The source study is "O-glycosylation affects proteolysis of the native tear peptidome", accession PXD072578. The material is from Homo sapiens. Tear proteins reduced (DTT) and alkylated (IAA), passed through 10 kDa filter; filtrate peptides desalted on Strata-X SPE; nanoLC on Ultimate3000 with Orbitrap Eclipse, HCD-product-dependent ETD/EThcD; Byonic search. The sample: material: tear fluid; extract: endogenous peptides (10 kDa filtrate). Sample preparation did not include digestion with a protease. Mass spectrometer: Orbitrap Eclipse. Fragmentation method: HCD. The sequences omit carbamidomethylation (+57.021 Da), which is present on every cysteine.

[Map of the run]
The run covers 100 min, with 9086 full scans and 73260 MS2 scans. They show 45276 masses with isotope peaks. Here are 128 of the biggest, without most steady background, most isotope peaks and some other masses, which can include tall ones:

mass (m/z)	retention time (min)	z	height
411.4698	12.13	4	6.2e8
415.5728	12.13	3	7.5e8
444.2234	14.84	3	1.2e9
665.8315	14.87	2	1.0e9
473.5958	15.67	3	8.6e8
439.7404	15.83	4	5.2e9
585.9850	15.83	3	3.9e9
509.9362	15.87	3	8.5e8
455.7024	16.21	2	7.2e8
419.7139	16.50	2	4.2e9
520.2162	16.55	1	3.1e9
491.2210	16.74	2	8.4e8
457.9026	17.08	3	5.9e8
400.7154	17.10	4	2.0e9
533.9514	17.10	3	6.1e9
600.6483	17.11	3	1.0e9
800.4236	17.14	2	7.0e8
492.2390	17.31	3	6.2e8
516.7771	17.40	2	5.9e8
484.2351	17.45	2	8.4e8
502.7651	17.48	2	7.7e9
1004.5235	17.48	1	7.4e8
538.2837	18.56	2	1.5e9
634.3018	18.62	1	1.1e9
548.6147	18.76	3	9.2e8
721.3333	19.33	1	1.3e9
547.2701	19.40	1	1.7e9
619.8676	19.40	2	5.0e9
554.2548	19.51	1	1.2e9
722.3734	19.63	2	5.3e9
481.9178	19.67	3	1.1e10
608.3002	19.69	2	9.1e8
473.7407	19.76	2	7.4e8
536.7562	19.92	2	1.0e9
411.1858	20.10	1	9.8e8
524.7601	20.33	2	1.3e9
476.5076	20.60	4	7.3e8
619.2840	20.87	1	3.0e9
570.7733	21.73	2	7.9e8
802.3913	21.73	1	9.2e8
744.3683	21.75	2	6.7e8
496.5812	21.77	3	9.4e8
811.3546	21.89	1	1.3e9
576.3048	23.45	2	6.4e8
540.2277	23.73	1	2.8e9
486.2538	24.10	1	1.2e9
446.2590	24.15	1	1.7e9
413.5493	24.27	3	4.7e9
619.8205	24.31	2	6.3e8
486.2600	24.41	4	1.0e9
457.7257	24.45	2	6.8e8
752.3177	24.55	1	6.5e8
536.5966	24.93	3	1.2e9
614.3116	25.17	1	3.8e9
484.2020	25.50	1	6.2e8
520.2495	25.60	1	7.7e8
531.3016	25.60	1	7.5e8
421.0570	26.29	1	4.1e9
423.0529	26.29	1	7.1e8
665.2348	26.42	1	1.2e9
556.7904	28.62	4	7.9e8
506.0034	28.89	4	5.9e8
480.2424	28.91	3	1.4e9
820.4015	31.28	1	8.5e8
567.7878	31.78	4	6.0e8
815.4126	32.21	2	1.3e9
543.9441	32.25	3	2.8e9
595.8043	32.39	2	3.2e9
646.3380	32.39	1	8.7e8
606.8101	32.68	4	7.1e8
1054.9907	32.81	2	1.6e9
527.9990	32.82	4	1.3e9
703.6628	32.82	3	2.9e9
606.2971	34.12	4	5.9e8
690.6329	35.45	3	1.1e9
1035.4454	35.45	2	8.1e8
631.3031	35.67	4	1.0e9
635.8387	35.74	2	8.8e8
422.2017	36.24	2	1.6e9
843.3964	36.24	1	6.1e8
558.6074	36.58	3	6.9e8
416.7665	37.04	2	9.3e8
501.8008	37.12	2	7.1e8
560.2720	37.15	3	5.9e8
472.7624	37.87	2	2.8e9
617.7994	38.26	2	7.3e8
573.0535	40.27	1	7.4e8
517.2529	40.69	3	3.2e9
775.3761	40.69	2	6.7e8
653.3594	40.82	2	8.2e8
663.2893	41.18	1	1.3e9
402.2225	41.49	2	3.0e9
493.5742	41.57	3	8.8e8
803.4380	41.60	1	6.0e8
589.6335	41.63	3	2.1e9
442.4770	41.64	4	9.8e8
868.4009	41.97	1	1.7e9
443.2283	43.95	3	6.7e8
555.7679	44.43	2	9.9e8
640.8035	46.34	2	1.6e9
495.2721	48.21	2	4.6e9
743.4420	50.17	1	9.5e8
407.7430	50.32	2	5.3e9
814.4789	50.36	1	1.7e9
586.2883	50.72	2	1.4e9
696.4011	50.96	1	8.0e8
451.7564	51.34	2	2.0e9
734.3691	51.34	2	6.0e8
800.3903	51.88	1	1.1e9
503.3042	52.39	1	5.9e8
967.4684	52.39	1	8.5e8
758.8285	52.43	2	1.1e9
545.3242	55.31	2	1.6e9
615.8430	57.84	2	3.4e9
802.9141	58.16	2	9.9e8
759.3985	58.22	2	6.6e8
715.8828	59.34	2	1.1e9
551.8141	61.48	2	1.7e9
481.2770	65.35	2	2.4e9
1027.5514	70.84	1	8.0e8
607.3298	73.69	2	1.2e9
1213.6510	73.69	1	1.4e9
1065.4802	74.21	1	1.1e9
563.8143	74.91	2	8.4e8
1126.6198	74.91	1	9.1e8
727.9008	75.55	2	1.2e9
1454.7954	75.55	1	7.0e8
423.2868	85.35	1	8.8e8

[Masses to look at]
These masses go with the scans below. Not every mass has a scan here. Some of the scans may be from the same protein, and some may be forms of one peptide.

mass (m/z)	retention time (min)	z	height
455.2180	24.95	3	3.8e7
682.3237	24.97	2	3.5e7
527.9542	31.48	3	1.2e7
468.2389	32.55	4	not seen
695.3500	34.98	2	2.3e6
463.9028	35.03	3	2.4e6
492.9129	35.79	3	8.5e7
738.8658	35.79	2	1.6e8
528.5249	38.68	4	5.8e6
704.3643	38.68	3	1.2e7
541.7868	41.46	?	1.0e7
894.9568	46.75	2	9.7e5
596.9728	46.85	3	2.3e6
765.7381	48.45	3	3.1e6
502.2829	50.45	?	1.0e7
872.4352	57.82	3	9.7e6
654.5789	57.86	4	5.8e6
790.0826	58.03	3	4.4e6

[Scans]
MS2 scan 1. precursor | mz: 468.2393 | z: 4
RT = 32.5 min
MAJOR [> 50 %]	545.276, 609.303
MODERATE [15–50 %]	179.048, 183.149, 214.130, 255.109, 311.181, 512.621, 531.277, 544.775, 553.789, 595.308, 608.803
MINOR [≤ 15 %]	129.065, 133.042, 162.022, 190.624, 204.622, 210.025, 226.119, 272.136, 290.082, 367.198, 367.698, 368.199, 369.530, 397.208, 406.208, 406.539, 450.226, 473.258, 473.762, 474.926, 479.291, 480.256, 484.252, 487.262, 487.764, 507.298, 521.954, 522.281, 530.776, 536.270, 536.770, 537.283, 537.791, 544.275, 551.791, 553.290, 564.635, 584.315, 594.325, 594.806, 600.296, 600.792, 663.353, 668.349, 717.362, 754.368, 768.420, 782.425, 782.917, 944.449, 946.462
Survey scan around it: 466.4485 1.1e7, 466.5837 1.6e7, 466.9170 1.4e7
Fragment annotation: y1 179.048; b2 214.130; b3 311.181; b4++ 204.622; b5 507.298; b6 594.325; b7 754.368; b13+++ 484.252; b14++ 782.425; b14+++ 521.954; b15+++ 564.635; y2-NH3 290.082; b12-H2O++ 668.349; b13-NH3++ 717.362; immonium C(cam) 133.042
Possible identities:
- RGPPVSCIKRDSPIQC	0.99

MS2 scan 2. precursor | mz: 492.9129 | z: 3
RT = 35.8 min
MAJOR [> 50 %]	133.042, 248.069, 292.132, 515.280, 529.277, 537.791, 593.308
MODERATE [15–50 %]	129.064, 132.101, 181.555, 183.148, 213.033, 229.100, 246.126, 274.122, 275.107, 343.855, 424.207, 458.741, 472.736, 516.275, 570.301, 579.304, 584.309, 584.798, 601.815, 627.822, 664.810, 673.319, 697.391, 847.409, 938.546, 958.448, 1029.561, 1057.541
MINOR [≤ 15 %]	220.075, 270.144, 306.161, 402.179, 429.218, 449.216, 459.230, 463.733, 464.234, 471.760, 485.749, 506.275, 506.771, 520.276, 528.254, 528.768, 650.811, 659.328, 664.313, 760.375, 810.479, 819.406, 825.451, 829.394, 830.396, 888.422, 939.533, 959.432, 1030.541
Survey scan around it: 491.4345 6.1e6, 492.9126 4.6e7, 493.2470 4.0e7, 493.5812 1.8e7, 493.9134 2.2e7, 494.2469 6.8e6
Fragment annotation: y1 132.101; y2 292.132; b2 248.069; b6 760.375; b7 847.409; b7++ 424.207; b8++ 472.736; b9 1057.541; b9++ 529.277; b10++ 593.308; b11++ 673.319; y2-H2O 274.122; y3-H2O 402.179; y8-H2O++ 485.749; b7-H2O 829.394; b8-H2O++ 463.733; b9-H2O++ 520.276; b10-NH3++ 584.798; b11-H2O++ 664.313; b11-NH3++ 664.810; a2 220.075; immonium C(cam) 133.042; b8-H2O++ iso1 464.234; b7-H2O iso1 830.396
Possible identities:
- SCIKRDSPIQCI	0.99

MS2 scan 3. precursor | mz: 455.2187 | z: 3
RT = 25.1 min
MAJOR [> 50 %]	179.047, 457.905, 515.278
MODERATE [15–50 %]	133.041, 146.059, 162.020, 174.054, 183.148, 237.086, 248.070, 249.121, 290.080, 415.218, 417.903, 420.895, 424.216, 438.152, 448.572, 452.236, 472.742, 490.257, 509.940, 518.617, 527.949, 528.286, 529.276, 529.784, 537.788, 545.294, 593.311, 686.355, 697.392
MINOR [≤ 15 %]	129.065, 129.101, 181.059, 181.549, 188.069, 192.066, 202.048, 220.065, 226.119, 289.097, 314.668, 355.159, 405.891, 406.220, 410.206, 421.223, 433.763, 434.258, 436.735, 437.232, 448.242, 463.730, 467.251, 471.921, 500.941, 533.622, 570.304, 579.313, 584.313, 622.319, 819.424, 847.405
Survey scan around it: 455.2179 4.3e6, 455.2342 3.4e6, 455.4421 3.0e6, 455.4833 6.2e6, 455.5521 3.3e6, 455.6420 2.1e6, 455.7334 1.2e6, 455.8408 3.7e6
Against scan 2, this peptide measures about 113.08 Da lighter. Shared peaks include that scan's b2, b7, b7++, b8++, b9++ and b10++. Shifted by that mass: that scan's y2 to 179.047 (y1 here).
Fragment annotation: y1 179.047; b2 248.070; b7 847.405; b7++ 424.216; b8++ 472.742; b9++ 529.276; b10++ 593.311; y2-H2O 289.097; y2-NH3 290.080; b5-NH3++ 314.668; b8-H2O++ 463.730; immonium C(cam) 133.041
Possible identities:
- SCIKRDSPIQC	0.98

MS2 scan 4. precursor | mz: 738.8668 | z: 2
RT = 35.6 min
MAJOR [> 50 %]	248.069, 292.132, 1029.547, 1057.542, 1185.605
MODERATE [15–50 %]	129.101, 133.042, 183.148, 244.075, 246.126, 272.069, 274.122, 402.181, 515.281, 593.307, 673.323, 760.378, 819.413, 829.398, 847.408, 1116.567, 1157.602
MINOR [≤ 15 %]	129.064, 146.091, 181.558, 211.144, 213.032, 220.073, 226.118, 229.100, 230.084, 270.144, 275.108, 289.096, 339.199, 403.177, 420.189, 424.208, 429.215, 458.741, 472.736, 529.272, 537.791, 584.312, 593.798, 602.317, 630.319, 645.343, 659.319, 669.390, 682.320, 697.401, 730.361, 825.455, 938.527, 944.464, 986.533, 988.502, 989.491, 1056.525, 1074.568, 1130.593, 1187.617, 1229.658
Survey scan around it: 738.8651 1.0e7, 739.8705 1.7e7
Same neutral mass as scan 2, at another charge and at about the same time. Recurring here: that scan's b7, b7++, b8++, b9, b9++, b10++, b11++ and y2.
Fragment annotation: y2 292.132; y3 420.189; y5 630.319; y8 988.502; y9 1116.567; y10 1229.658; b2 248.069; b5 645.343; b6 760.378; b7 847.408; b7++ 424.208; b8 944.464; b8++ 472.736; b9 1057.542; b9++ 529.272; b10 1185.605; b10++ 593.307; b11++ 673.323; y2-H2O 274.122; y3-H2O 402.181; b7-H2O 829.398; b10-H2O++ 584.312; a2 220.073; a7 819.413; a9 1029.547; a10 1157.602; precursor-NH3++ 730.361; internal PI-CO 183.148; internal PI 211.144; internal QC 289.096; internal PIQ 339.199; immonium C(cam) 133.042
Possible identities:
- SCIKRDSPIQCI	0.99

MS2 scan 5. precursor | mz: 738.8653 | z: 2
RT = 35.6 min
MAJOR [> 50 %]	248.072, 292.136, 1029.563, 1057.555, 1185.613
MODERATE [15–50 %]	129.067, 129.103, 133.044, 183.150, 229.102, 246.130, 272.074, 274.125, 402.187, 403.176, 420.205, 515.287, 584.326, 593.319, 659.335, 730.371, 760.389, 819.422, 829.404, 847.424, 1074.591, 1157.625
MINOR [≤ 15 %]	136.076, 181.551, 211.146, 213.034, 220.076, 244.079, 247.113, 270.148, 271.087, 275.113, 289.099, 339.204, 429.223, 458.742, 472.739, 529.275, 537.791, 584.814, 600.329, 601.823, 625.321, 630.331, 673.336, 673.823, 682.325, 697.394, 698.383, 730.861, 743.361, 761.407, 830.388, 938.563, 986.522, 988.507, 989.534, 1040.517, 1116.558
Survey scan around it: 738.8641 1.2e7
The same neutral mass as scan 2, at another charge and at about the same time. Shared peaks include that scan's b2, b6, b7, b8++, b9, b9++, b10++ and y2.
Fragment annotation: y2 292.136; y5 630.331; y8 988.507; b2 248.072; b6 760.389; b7 847.424; b8++ 472.739; b9 1057.555; b9++ 529.275; b10 1185.613; b10++ 593.319; b11++ 673.336; y2-H2O 274.125; y3-H2O 402.187; y3-NH3 403.176; b6-NH3 743.361; b7-H2O 829.404; b7-NH3 830.388; b9-NH3 1040.517; a2 220.076; a7 819.422; a9 1029.563; a10 1157.625; precursor-NH3++ 730.371; internal PIQ 339.204; immonium C(cam) 133.044
Possible identities:
- SCIKRDSPIQCI	0.99

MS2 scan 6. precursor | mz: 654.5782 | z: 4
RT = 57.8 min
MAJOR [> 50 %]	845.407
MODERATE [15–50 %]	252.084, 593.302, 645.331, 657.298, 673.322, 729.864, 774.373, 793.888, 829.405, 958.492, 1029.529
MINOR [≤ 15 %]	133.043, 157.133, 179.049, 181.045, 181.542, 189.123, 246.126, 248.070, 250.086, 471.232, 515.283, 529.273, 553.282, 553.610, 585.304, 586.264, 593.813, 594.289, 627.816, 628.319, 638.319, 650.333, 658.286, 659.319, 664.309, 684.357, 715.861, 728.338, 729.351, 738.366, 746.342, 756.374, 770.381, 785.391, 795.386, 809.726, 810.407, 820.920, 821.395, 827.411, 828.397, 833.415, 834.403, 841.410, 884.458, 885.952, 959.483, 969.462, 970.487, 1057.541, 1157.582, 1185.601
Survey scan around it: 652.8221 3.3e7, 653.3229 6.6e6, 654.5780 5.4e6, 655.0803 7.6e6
Against scan 4, the neutral mass is about 1138.56 Da heavier. Recurring here: scan 4's b2, b9, b9++, b10, b10++ and b11++.
Fragment annotation: y2 189.123; y6 645.331; y7 774.373; y8 845.407; y9 958.492; y10 1029.529; y11 1157.582; y13++ 715.861; b2 248.070; b9 1057.541; b9++ 529.273; b10 1185.601; b10++ 593.302; b11++ 673.322; b12++ 729.864; b13++ 793.888; b14++ 829.405; b14+++ 553.282; b15++ 885.952; b21+++ 809.726; b22+++ 833.415; y7-H2O 756.374; y8-H2O 827.411; y8-NH3 828.397; b4-H2O 471.232; b5-NH3 628.319; b11-H2O++ 664.309; b13-NH3++ 785.391; precursor-NH3++++ 650.333; immonium C(cam) 133.043
Possible identities:
- SCIKRDSPIQCIQAIAENRADAV	0.99

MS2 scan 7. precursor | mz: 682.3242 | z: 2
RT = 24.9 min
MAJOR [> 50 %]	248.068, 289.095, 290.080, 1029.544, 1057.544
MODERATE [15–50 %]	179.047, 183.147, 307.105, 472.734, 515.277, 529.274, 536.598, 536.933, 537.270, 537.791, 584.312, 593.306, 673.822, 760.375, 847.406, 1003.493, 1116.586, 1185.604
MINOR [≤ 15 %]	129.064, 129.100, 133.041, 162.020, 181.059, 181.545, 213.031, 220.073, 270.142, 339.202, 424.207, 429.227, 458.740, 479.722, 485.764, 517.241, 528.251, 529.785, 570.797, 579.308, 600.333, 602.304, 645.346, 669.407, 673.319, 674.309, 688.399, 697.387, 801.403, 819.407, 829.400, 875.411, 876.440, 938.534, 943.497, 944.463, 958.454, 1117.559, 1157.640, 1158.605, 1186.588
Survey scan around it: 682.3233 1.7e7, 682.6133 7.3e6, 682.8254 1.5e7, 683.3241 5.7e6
Same neutral mass as scan 3, in a different charge state and at about the same time. Shared peaks include scan 3's b2, b7, b7++, b8++, b9++, b10++ and y1.
Fragment annotation: y1 179.047; y2 307.105; y4 517.241; y7 875.411; y8 1003.493; y9 1116.586; b2 248.068; b5 645.346; b6 760.375; b7 847.406; b7++ 424.207; b8 944.463; b8++ 472.734; b9 1057.544; b9++ 529.274; b10 1185.604; b10++ 593.306; y2-H2O 289.095; y2-NH3 290.080; b7-H2O 829.400; b10-H2O++ 584.312; a2 220.073; a7 819.407; a9 1029.544; precursor-H2O++ 673.319; precursor-NH3++ 673.822; internal PIQ 339.202; immonium C(cam) 133.041
Possible identities:
- SCIKRDSPIQC	0.99

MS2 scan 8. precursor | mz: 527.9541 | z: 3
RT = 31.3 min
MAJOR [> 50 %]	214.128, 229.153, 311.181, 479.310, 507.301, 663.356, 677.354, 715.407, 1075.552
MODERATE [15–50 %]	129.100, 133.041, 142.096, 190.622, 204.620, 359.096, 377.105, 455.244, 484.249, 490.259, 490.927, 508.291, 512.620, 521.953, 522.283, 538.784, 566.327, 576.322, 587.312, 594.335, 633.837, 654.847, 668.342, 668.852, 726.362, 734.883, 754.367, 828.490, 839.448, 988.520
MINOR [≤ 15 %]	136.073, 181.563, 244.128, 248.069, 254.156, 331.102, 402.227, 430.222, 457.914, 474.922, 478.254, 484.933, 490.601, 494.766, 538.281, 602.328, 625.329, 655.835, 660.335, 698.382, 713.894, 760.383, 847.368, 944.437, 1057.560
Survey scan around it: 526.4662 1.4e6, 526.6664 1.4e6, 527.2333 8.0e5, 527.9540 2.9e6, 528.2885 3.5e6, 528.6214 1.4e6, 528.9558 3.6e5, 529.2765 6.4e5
Compared with scan 1, this peptide measures about 288.09 Da lighter. Recurring here: that scan's b2, b3, b4++, b5, b6 and b7.
Fragment annotation: y2 229.153; y5 587.312; y6 715.407; y7 828.490; y8 988.520; y8++ 494.766; y9 1075.552; y9++ 538.281; b2 214.128; b3 311.181; b4++ 204.620; b5 507.301; b5++ 254.156; b6 594.335; b7 754.367; b10++ 576.322; b11++ 633.837; b12++ 677.354; y6-NH3 698.382; b11-NH3++ 625.329; b12-H2O++ 668.342; a5 479.310; precursor-H2O+++ 521.953; precursor-NH3+++ 522.283; internal SC 248.069; immonium C(cam) 133.041; y9++ iso1 538.784
Possible identities:
- RGPPVSCIKRDSPI	0.99

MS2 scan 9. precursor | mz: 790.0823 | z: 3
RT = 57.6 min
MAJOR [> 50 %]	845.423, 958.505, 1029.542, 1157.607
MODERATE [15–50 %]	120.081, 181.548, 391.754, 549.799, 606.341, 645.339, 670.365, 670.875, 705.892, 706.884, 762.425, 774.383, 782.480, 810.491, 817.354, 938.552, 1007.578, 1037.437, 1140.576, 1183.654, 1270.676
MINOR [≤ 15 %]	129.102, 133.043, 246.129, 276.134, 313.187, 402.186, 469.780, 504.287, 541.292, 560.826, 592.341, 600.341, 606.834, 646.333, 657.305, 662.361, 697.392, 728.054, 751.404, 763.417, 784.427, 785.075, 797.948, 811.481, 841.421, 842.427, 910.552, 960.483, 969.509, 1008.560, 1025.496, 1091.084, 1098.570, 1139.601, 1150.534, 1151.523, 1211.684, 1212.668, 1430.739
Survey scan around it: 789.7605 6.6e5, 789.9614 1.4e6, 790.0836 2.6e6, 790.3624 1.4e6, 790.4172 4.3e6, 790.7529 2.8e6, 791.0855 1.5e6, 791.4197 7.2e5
Against scan 6, this peptide measures about 247.06 Da lighter. The peaks in common include that scan's y6, y7, y8, y9, y10 and y11. Shifted by that mass, divided by the ion's charge: that scan's b9 to 810.491 (b7 here), b10 to 938.552 (b8 here), b10++ to 469.780 (b8++ here), b11++ to 549.799 (b9++ here), b12++ to 606.341 (b10++ here).
Fragment annotation: y6 645.339; y7 774.383; y8 845.423; y9 958.505; y10 1029.542; y11 1157.607; y12 1270.676; y13 1430.739; b5 600.341; b6 697.392; b7 810.491; b8 938.552; b8++ 469.780; b9 1098.570; b9++ 549.799; b10 1211.684; b10++ 606.341; b11++ 670.365; b12++ 705.892; b13++ 762.425; b14++ 797.948; y11-H2O 1139.601; y11-NH3 1140.576; b9-NH3++ 541.292; a8 910.552; precursor-NH3+++ 784.427; internal IQC 402.186; immonium C(cam) 133.043
Possible identities:
- IKRDSPIQCIQAIAENRADAV	0.99

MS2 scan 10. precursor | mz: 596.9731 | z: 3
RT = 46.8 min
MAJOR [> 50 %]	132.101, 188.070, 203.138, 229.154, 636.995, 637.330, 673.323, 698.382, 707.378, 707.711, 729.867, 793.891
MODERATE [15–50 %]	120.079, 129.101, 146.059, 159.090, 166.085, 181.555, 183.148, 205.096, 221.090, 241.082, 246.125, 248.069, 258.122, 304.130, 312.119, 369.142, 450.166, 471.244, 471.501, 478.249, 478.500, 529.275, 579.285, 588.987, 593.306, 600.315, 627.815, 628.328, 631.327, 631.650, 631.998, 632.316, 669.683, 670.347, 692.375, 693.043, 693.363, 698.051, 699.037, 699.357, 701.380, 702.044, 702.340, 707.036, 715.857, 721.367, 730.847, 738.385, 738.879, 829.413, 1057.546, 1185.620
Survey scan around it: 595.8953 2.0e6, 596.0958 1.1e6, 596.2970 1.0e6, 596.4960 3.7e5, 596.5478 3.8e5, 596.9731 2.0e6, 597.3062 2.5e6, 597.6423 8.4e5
Relative to scan 4, the neutral mass is about 312.18 Da heavier. Shared peaks include scan 4's b2, b9, b9++, b10, b10++ and b11++.
Fragment annotation: y1 132.101; y2 203.138; b2 248.069; b9 1057.546; b9++ 529.275; b10 1185.620; b10++ 593.306; b11++ 673.323; b12++ 729.867; b13++ 793.891; b14++ 829.413; b4-H2O 471.244; b5-NH3 628.328
Possible identities:
- SCIKRDSPIQCIQAI	0.99

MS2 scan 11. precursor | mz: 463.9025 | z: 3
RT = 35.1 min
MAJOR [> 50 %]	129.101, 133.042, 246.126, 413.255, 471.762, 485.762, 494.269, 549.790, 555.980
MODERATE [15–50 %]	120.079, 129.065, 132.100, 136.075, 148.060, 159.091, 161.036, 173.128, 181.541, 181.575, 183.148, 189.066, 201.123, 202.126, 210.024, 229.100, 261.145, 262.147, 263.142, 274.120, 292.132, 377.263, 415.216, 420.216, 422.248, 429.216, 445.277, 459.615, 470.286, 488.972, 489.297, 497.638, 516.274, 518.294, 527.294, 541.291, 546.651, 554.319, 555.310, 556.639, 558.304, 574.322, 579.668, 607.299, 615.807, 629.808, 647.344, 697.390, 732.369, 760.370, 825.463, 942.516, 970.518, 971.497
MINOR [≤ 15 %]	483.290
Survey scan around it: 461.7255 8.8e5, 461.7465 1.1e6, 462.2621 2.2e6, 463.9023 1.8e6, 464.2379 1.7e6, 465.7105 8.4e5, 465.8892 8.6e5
Against scan 5, this peptide measures about 87.03 Da lighter. The peaks in common include scan 5's y2. Moved by the same mass, divided by the ion's charge: scan 5's b8++ to 429.216 (b7++ here), b9 to 970.518 (b8 here), b9++ to 485.762 (b8++ here), b10++ to 549.790 (b9++ here), b11++ to 629.808 (b10++ here).
Fragment annotation: y1 132.100; y2 292.132; b2 274.120; b6 760.370; b7++ 429.216; b8 970.518; b8++ 485.762; b9++ 549.790; b10++ 629.808; b4-NH3 541.291; b7-H2O++ 420.216; a1 133.042; a2 246.126; a8 942.516
Possible identities:
- CIKRDSPIQCI	0.99

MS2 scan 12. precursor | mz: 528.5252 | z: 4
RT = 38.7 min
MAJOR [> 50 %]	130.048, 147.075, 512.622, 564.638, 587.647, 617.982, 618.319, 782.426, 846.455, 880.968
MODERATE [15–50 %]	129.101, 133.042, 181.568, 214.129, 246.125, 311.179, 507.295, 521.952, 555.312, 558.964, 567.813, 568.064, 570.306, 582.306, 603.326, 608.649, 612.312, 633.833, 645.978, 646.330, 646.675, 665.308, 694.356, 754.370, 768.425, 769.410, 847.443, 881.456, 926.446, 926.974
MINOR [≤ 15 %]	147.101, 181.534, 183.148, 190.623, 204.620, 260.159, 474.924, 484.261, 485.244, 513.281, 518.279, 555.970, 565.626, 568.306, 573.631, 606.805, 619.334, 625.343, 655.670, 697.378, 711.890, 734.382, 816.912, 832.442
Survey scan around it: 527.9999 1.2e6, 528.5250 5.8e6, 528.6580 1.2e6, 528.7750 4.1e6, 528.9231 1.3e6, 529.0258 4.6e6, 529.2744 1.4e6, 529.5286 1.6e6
Against scan 1, the neutral mass is about 241.14 Da heavier. Recurring here: that scan's b3, b4++, b5, b7, b13+++, b14++, b14+++ and b15+++.
Fragment annotation: y1 147.075; y2 260.159; b2 214.129; b3 311.179; b4++ 204.620; b5 507.295; b7 754.370; b11++ 633.833; b13+++ 484.261; b14++ 782.426; b14+++ 521.952; b15++ 846.455; b15+++ 564.638; b16+++ 617.982; b17+++ 655.670; y1-NH3 130.048; b10-NH3++ 567.813; internal PIQCI 612.312; immonium C(cam) 133.042; b16+++ iso1 618.319
Possible identities:
- RGPPVSCIKRDSPIQCIQ	0.99

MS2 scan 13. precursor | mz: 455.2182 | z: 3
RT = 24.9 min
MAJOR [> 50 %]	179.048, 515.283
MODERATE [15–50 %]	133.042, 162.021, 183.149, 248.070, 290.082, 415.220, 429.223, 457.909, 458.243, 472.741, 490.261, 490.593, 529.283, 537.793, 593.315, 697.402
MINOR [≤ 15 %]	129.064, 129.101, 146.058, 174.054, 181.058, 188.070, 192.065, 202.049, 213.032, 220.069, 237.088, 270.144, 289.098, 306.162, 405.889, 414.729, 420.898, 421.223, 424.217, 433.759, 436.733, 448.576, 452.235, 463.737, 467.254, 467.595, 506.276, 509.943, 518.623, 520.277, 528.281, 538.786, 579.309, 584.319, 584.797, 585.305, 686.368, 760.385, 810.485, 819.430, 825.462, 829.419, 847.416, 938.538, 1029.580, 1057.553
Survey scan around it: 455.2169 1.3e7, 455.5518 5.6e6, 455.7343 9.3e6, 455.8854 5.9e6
The same neutral mass as scan 7, at another charge and at about the same time. Recurring here: that scan's b6, b7, b7++, b8++, b9, b9++, b10++ and y1.
Fragment annotation: y1 179.048; b2 248.070; b6 760.385; b7 847.416; b7++ 424.217; b8++ 472.741; b9 1057.553; b9++ 529.283; b10++ 593.315; y2-H2O 289.098; y2-NH3 290.082; b7-H2O 829.419; b8-H2O++ 463.737; b9-H2O++ 520.277; b10-NH3++ 584.797
Possible identities:
- SCIKRDSPIQC	0.99

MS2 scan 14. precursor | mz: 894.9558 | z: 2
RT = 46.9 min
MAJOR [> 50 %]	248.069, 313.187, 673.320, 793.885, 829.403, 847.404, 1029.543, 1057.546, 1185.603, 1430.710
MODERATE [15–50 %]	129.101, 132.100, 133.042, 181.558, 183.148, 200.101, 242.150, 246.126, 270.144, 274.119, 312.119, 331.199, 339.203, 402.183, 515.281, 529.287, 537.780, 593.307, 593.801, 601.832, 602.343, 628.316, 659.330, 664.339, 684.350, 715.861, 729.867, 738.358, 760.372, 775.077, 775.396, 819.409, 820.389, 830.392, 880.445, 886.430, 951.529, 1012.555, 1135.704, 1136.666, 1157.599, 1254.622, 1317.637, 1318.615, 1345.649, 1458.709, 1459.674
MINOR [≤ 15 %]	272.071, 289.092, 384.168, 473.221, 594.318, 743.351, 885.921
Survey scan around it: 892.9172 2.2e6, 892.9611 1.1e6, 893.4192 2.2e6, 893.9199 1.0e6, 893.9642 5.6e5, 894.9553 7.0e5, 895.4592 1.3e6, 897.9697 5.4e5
Same neutral mass as scan 10, at another charge and at about the same time. The peaks in common include that scan's b9++, b10, b10++, b11++, b12++, b13++, b14++ and y1.
Fragment annotation: y1 132.100; y3 331.199; y9 1029.543; b2 248.069; b6 760.372; b7 847.404; b9 1057.546; b9++ 529.287; b10 1185.603; b10++ 593.307; b11 1345.649; b11++ 673.320; b12 1458.709; b12++ 729.867; b13++ 793.885; b14++ 829.403; y3-H2O 313.187; b5-NH3 628.316; b6-NH3 743.351; b7-NH3 830.392; b14-H2O++ 820.389; a7 819.409; a11 1317.637; precursor-NH3++ 886.430; internal QA 200.101; internal IQ 242.150; internal CI-CO 246.126; internal CI 274.119; internal PIQ 339.203; internal IQC 402.183; immonium C(cam) 133.042
Possible identities:
- SCIKRDSPIQCIQAI	0.99

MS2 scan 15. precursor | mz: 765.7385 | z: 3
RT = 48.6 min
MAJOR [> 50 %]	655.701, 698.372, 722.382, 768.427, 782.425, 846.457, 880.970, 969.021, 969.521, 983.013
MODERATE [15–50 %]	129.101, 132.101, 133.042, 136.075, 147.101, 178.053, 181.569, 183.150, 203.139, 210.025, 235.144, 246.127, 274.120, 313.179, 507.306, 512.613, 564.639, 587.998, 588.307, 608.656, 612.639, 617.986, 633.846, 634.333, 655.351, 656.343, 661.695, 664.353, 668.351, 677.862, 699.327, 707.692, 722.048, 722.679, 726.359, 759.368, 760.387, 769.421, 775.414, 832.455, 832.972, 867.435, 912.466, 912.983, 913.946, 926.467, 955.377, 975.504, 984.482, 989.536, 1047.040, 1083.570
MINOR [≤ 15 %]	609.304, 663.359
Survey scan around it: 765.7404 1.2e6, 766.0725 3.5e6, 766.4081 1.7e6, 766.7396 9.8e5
Against scan 12, the neutral mass is about 184.12 Da heavier. Shared peaks include that scan's b5, b11++, b14++ and b15++.
Fragment annotation: y1 132.101; y2 203.139; b5 507.306; b8 867.435; b11++ 633.846; b14++ 782.425; b15++ 846.457; b16++ 926.467; b17++ 983.013; b18++ 1047.040; b12-H2O++ 668.351; immonium C(cam) 133.042
Possible identities:
- RGPPVSCIKRDSPIQCIQAI	0.90

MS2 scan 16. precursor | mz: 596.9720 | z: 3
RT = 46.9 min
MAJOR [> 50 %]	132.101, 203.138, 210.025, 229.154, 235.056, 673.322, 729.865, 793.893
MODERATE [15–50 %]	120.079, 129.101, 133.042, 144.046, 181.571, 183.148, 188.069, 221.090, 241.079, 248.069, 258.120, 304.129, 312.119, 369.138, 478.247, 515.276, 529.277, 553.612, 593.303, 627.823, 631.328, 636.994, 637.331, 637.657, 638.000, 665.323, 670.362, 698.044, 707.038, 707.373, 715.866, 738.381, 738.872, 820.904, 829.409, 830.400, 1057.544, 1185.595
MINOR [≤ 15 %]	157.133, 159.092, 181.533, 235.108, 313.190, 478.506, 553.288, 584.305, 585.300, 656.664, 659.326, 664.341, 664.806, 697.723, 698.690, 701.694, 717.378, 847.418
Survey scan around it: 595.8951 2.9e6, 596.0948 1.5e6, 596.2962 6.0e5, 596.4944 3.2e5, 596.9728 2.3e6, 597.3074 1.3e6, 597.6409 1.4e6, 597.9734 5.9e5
Same neutral mass as scan 14, at another charge and at about the same time. Shared peaks include scan 14's b9++, b10, b10++, b11++, b12++, b13++, b14++ and y1.
Fragment annotation: y1 132.101; y2 203.138; b2 248.069; b7 847.418; b9 1057.544; b9++ 529.277; b10 1185.595; b10++ 593.303; b11++ 673.322; b12++ 729.865; b13++ 793.893; b14++ 829.409; b10-H2O++ 584.305; b11-NH3++ 664.806; b14-NH3++ 820.904; immonium C(cam) 133.042
Possible identities:
- SCIKRDSPIQCIQAI	0.99

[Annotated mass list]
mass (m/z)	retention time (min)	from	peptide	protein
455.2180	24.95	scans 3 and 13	SCIKRDSPIQC	LTF
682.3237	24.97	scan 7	SCIKRDSPIQC	LTF
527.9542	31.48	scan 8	RGPPVSCIKRDSPI	LTF
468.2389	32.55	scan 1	RGPPVSCIKRDSPIQC	LTF
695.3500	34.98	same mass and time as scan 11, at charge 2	CIKRDSPIQCI	LTF
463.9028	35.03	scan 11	CIKRDSPIQCI	LTF
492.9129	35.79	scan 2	SCIKRDSPIQCI	LTF
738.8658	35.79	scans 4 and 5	SCIKRDSPIQCI	LTF
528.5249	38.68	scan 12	RGPPVSCIKRDSPIQCIQ	LTF
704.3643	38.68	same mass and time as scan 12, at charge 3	RGPPVSCIKRDSPIQCIQ	LTF
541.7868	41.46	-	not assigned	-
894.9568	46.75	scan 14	SCIKRDSPIQCIQAI	LTF
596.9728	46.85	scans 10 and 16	SCIKRDSPIQCIQAI	LTF
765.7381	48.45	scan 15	RGPPVSCIKRDSPIQCIQAI	LTF
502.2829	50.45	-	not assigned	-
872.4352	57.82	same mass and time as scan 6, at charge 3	SCIKRDSPIQCIQAIAENRADAV	LTF
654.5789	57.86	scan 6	SCIKRDSPIQCIQAIAENRADAV	LTF
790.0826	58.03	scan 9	IKRDSPIQCIQAIAENRADAV	LTF

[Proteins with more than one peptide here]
- Scans 1, 2, 3, 4, 5, 6, 7, 8, 9, 10, 11, 12, 13, 14, 15 and 16: 10 peptides of Lactotransferrin (LTF, P02788). These scans cover residues 49-76 of its 710 residues.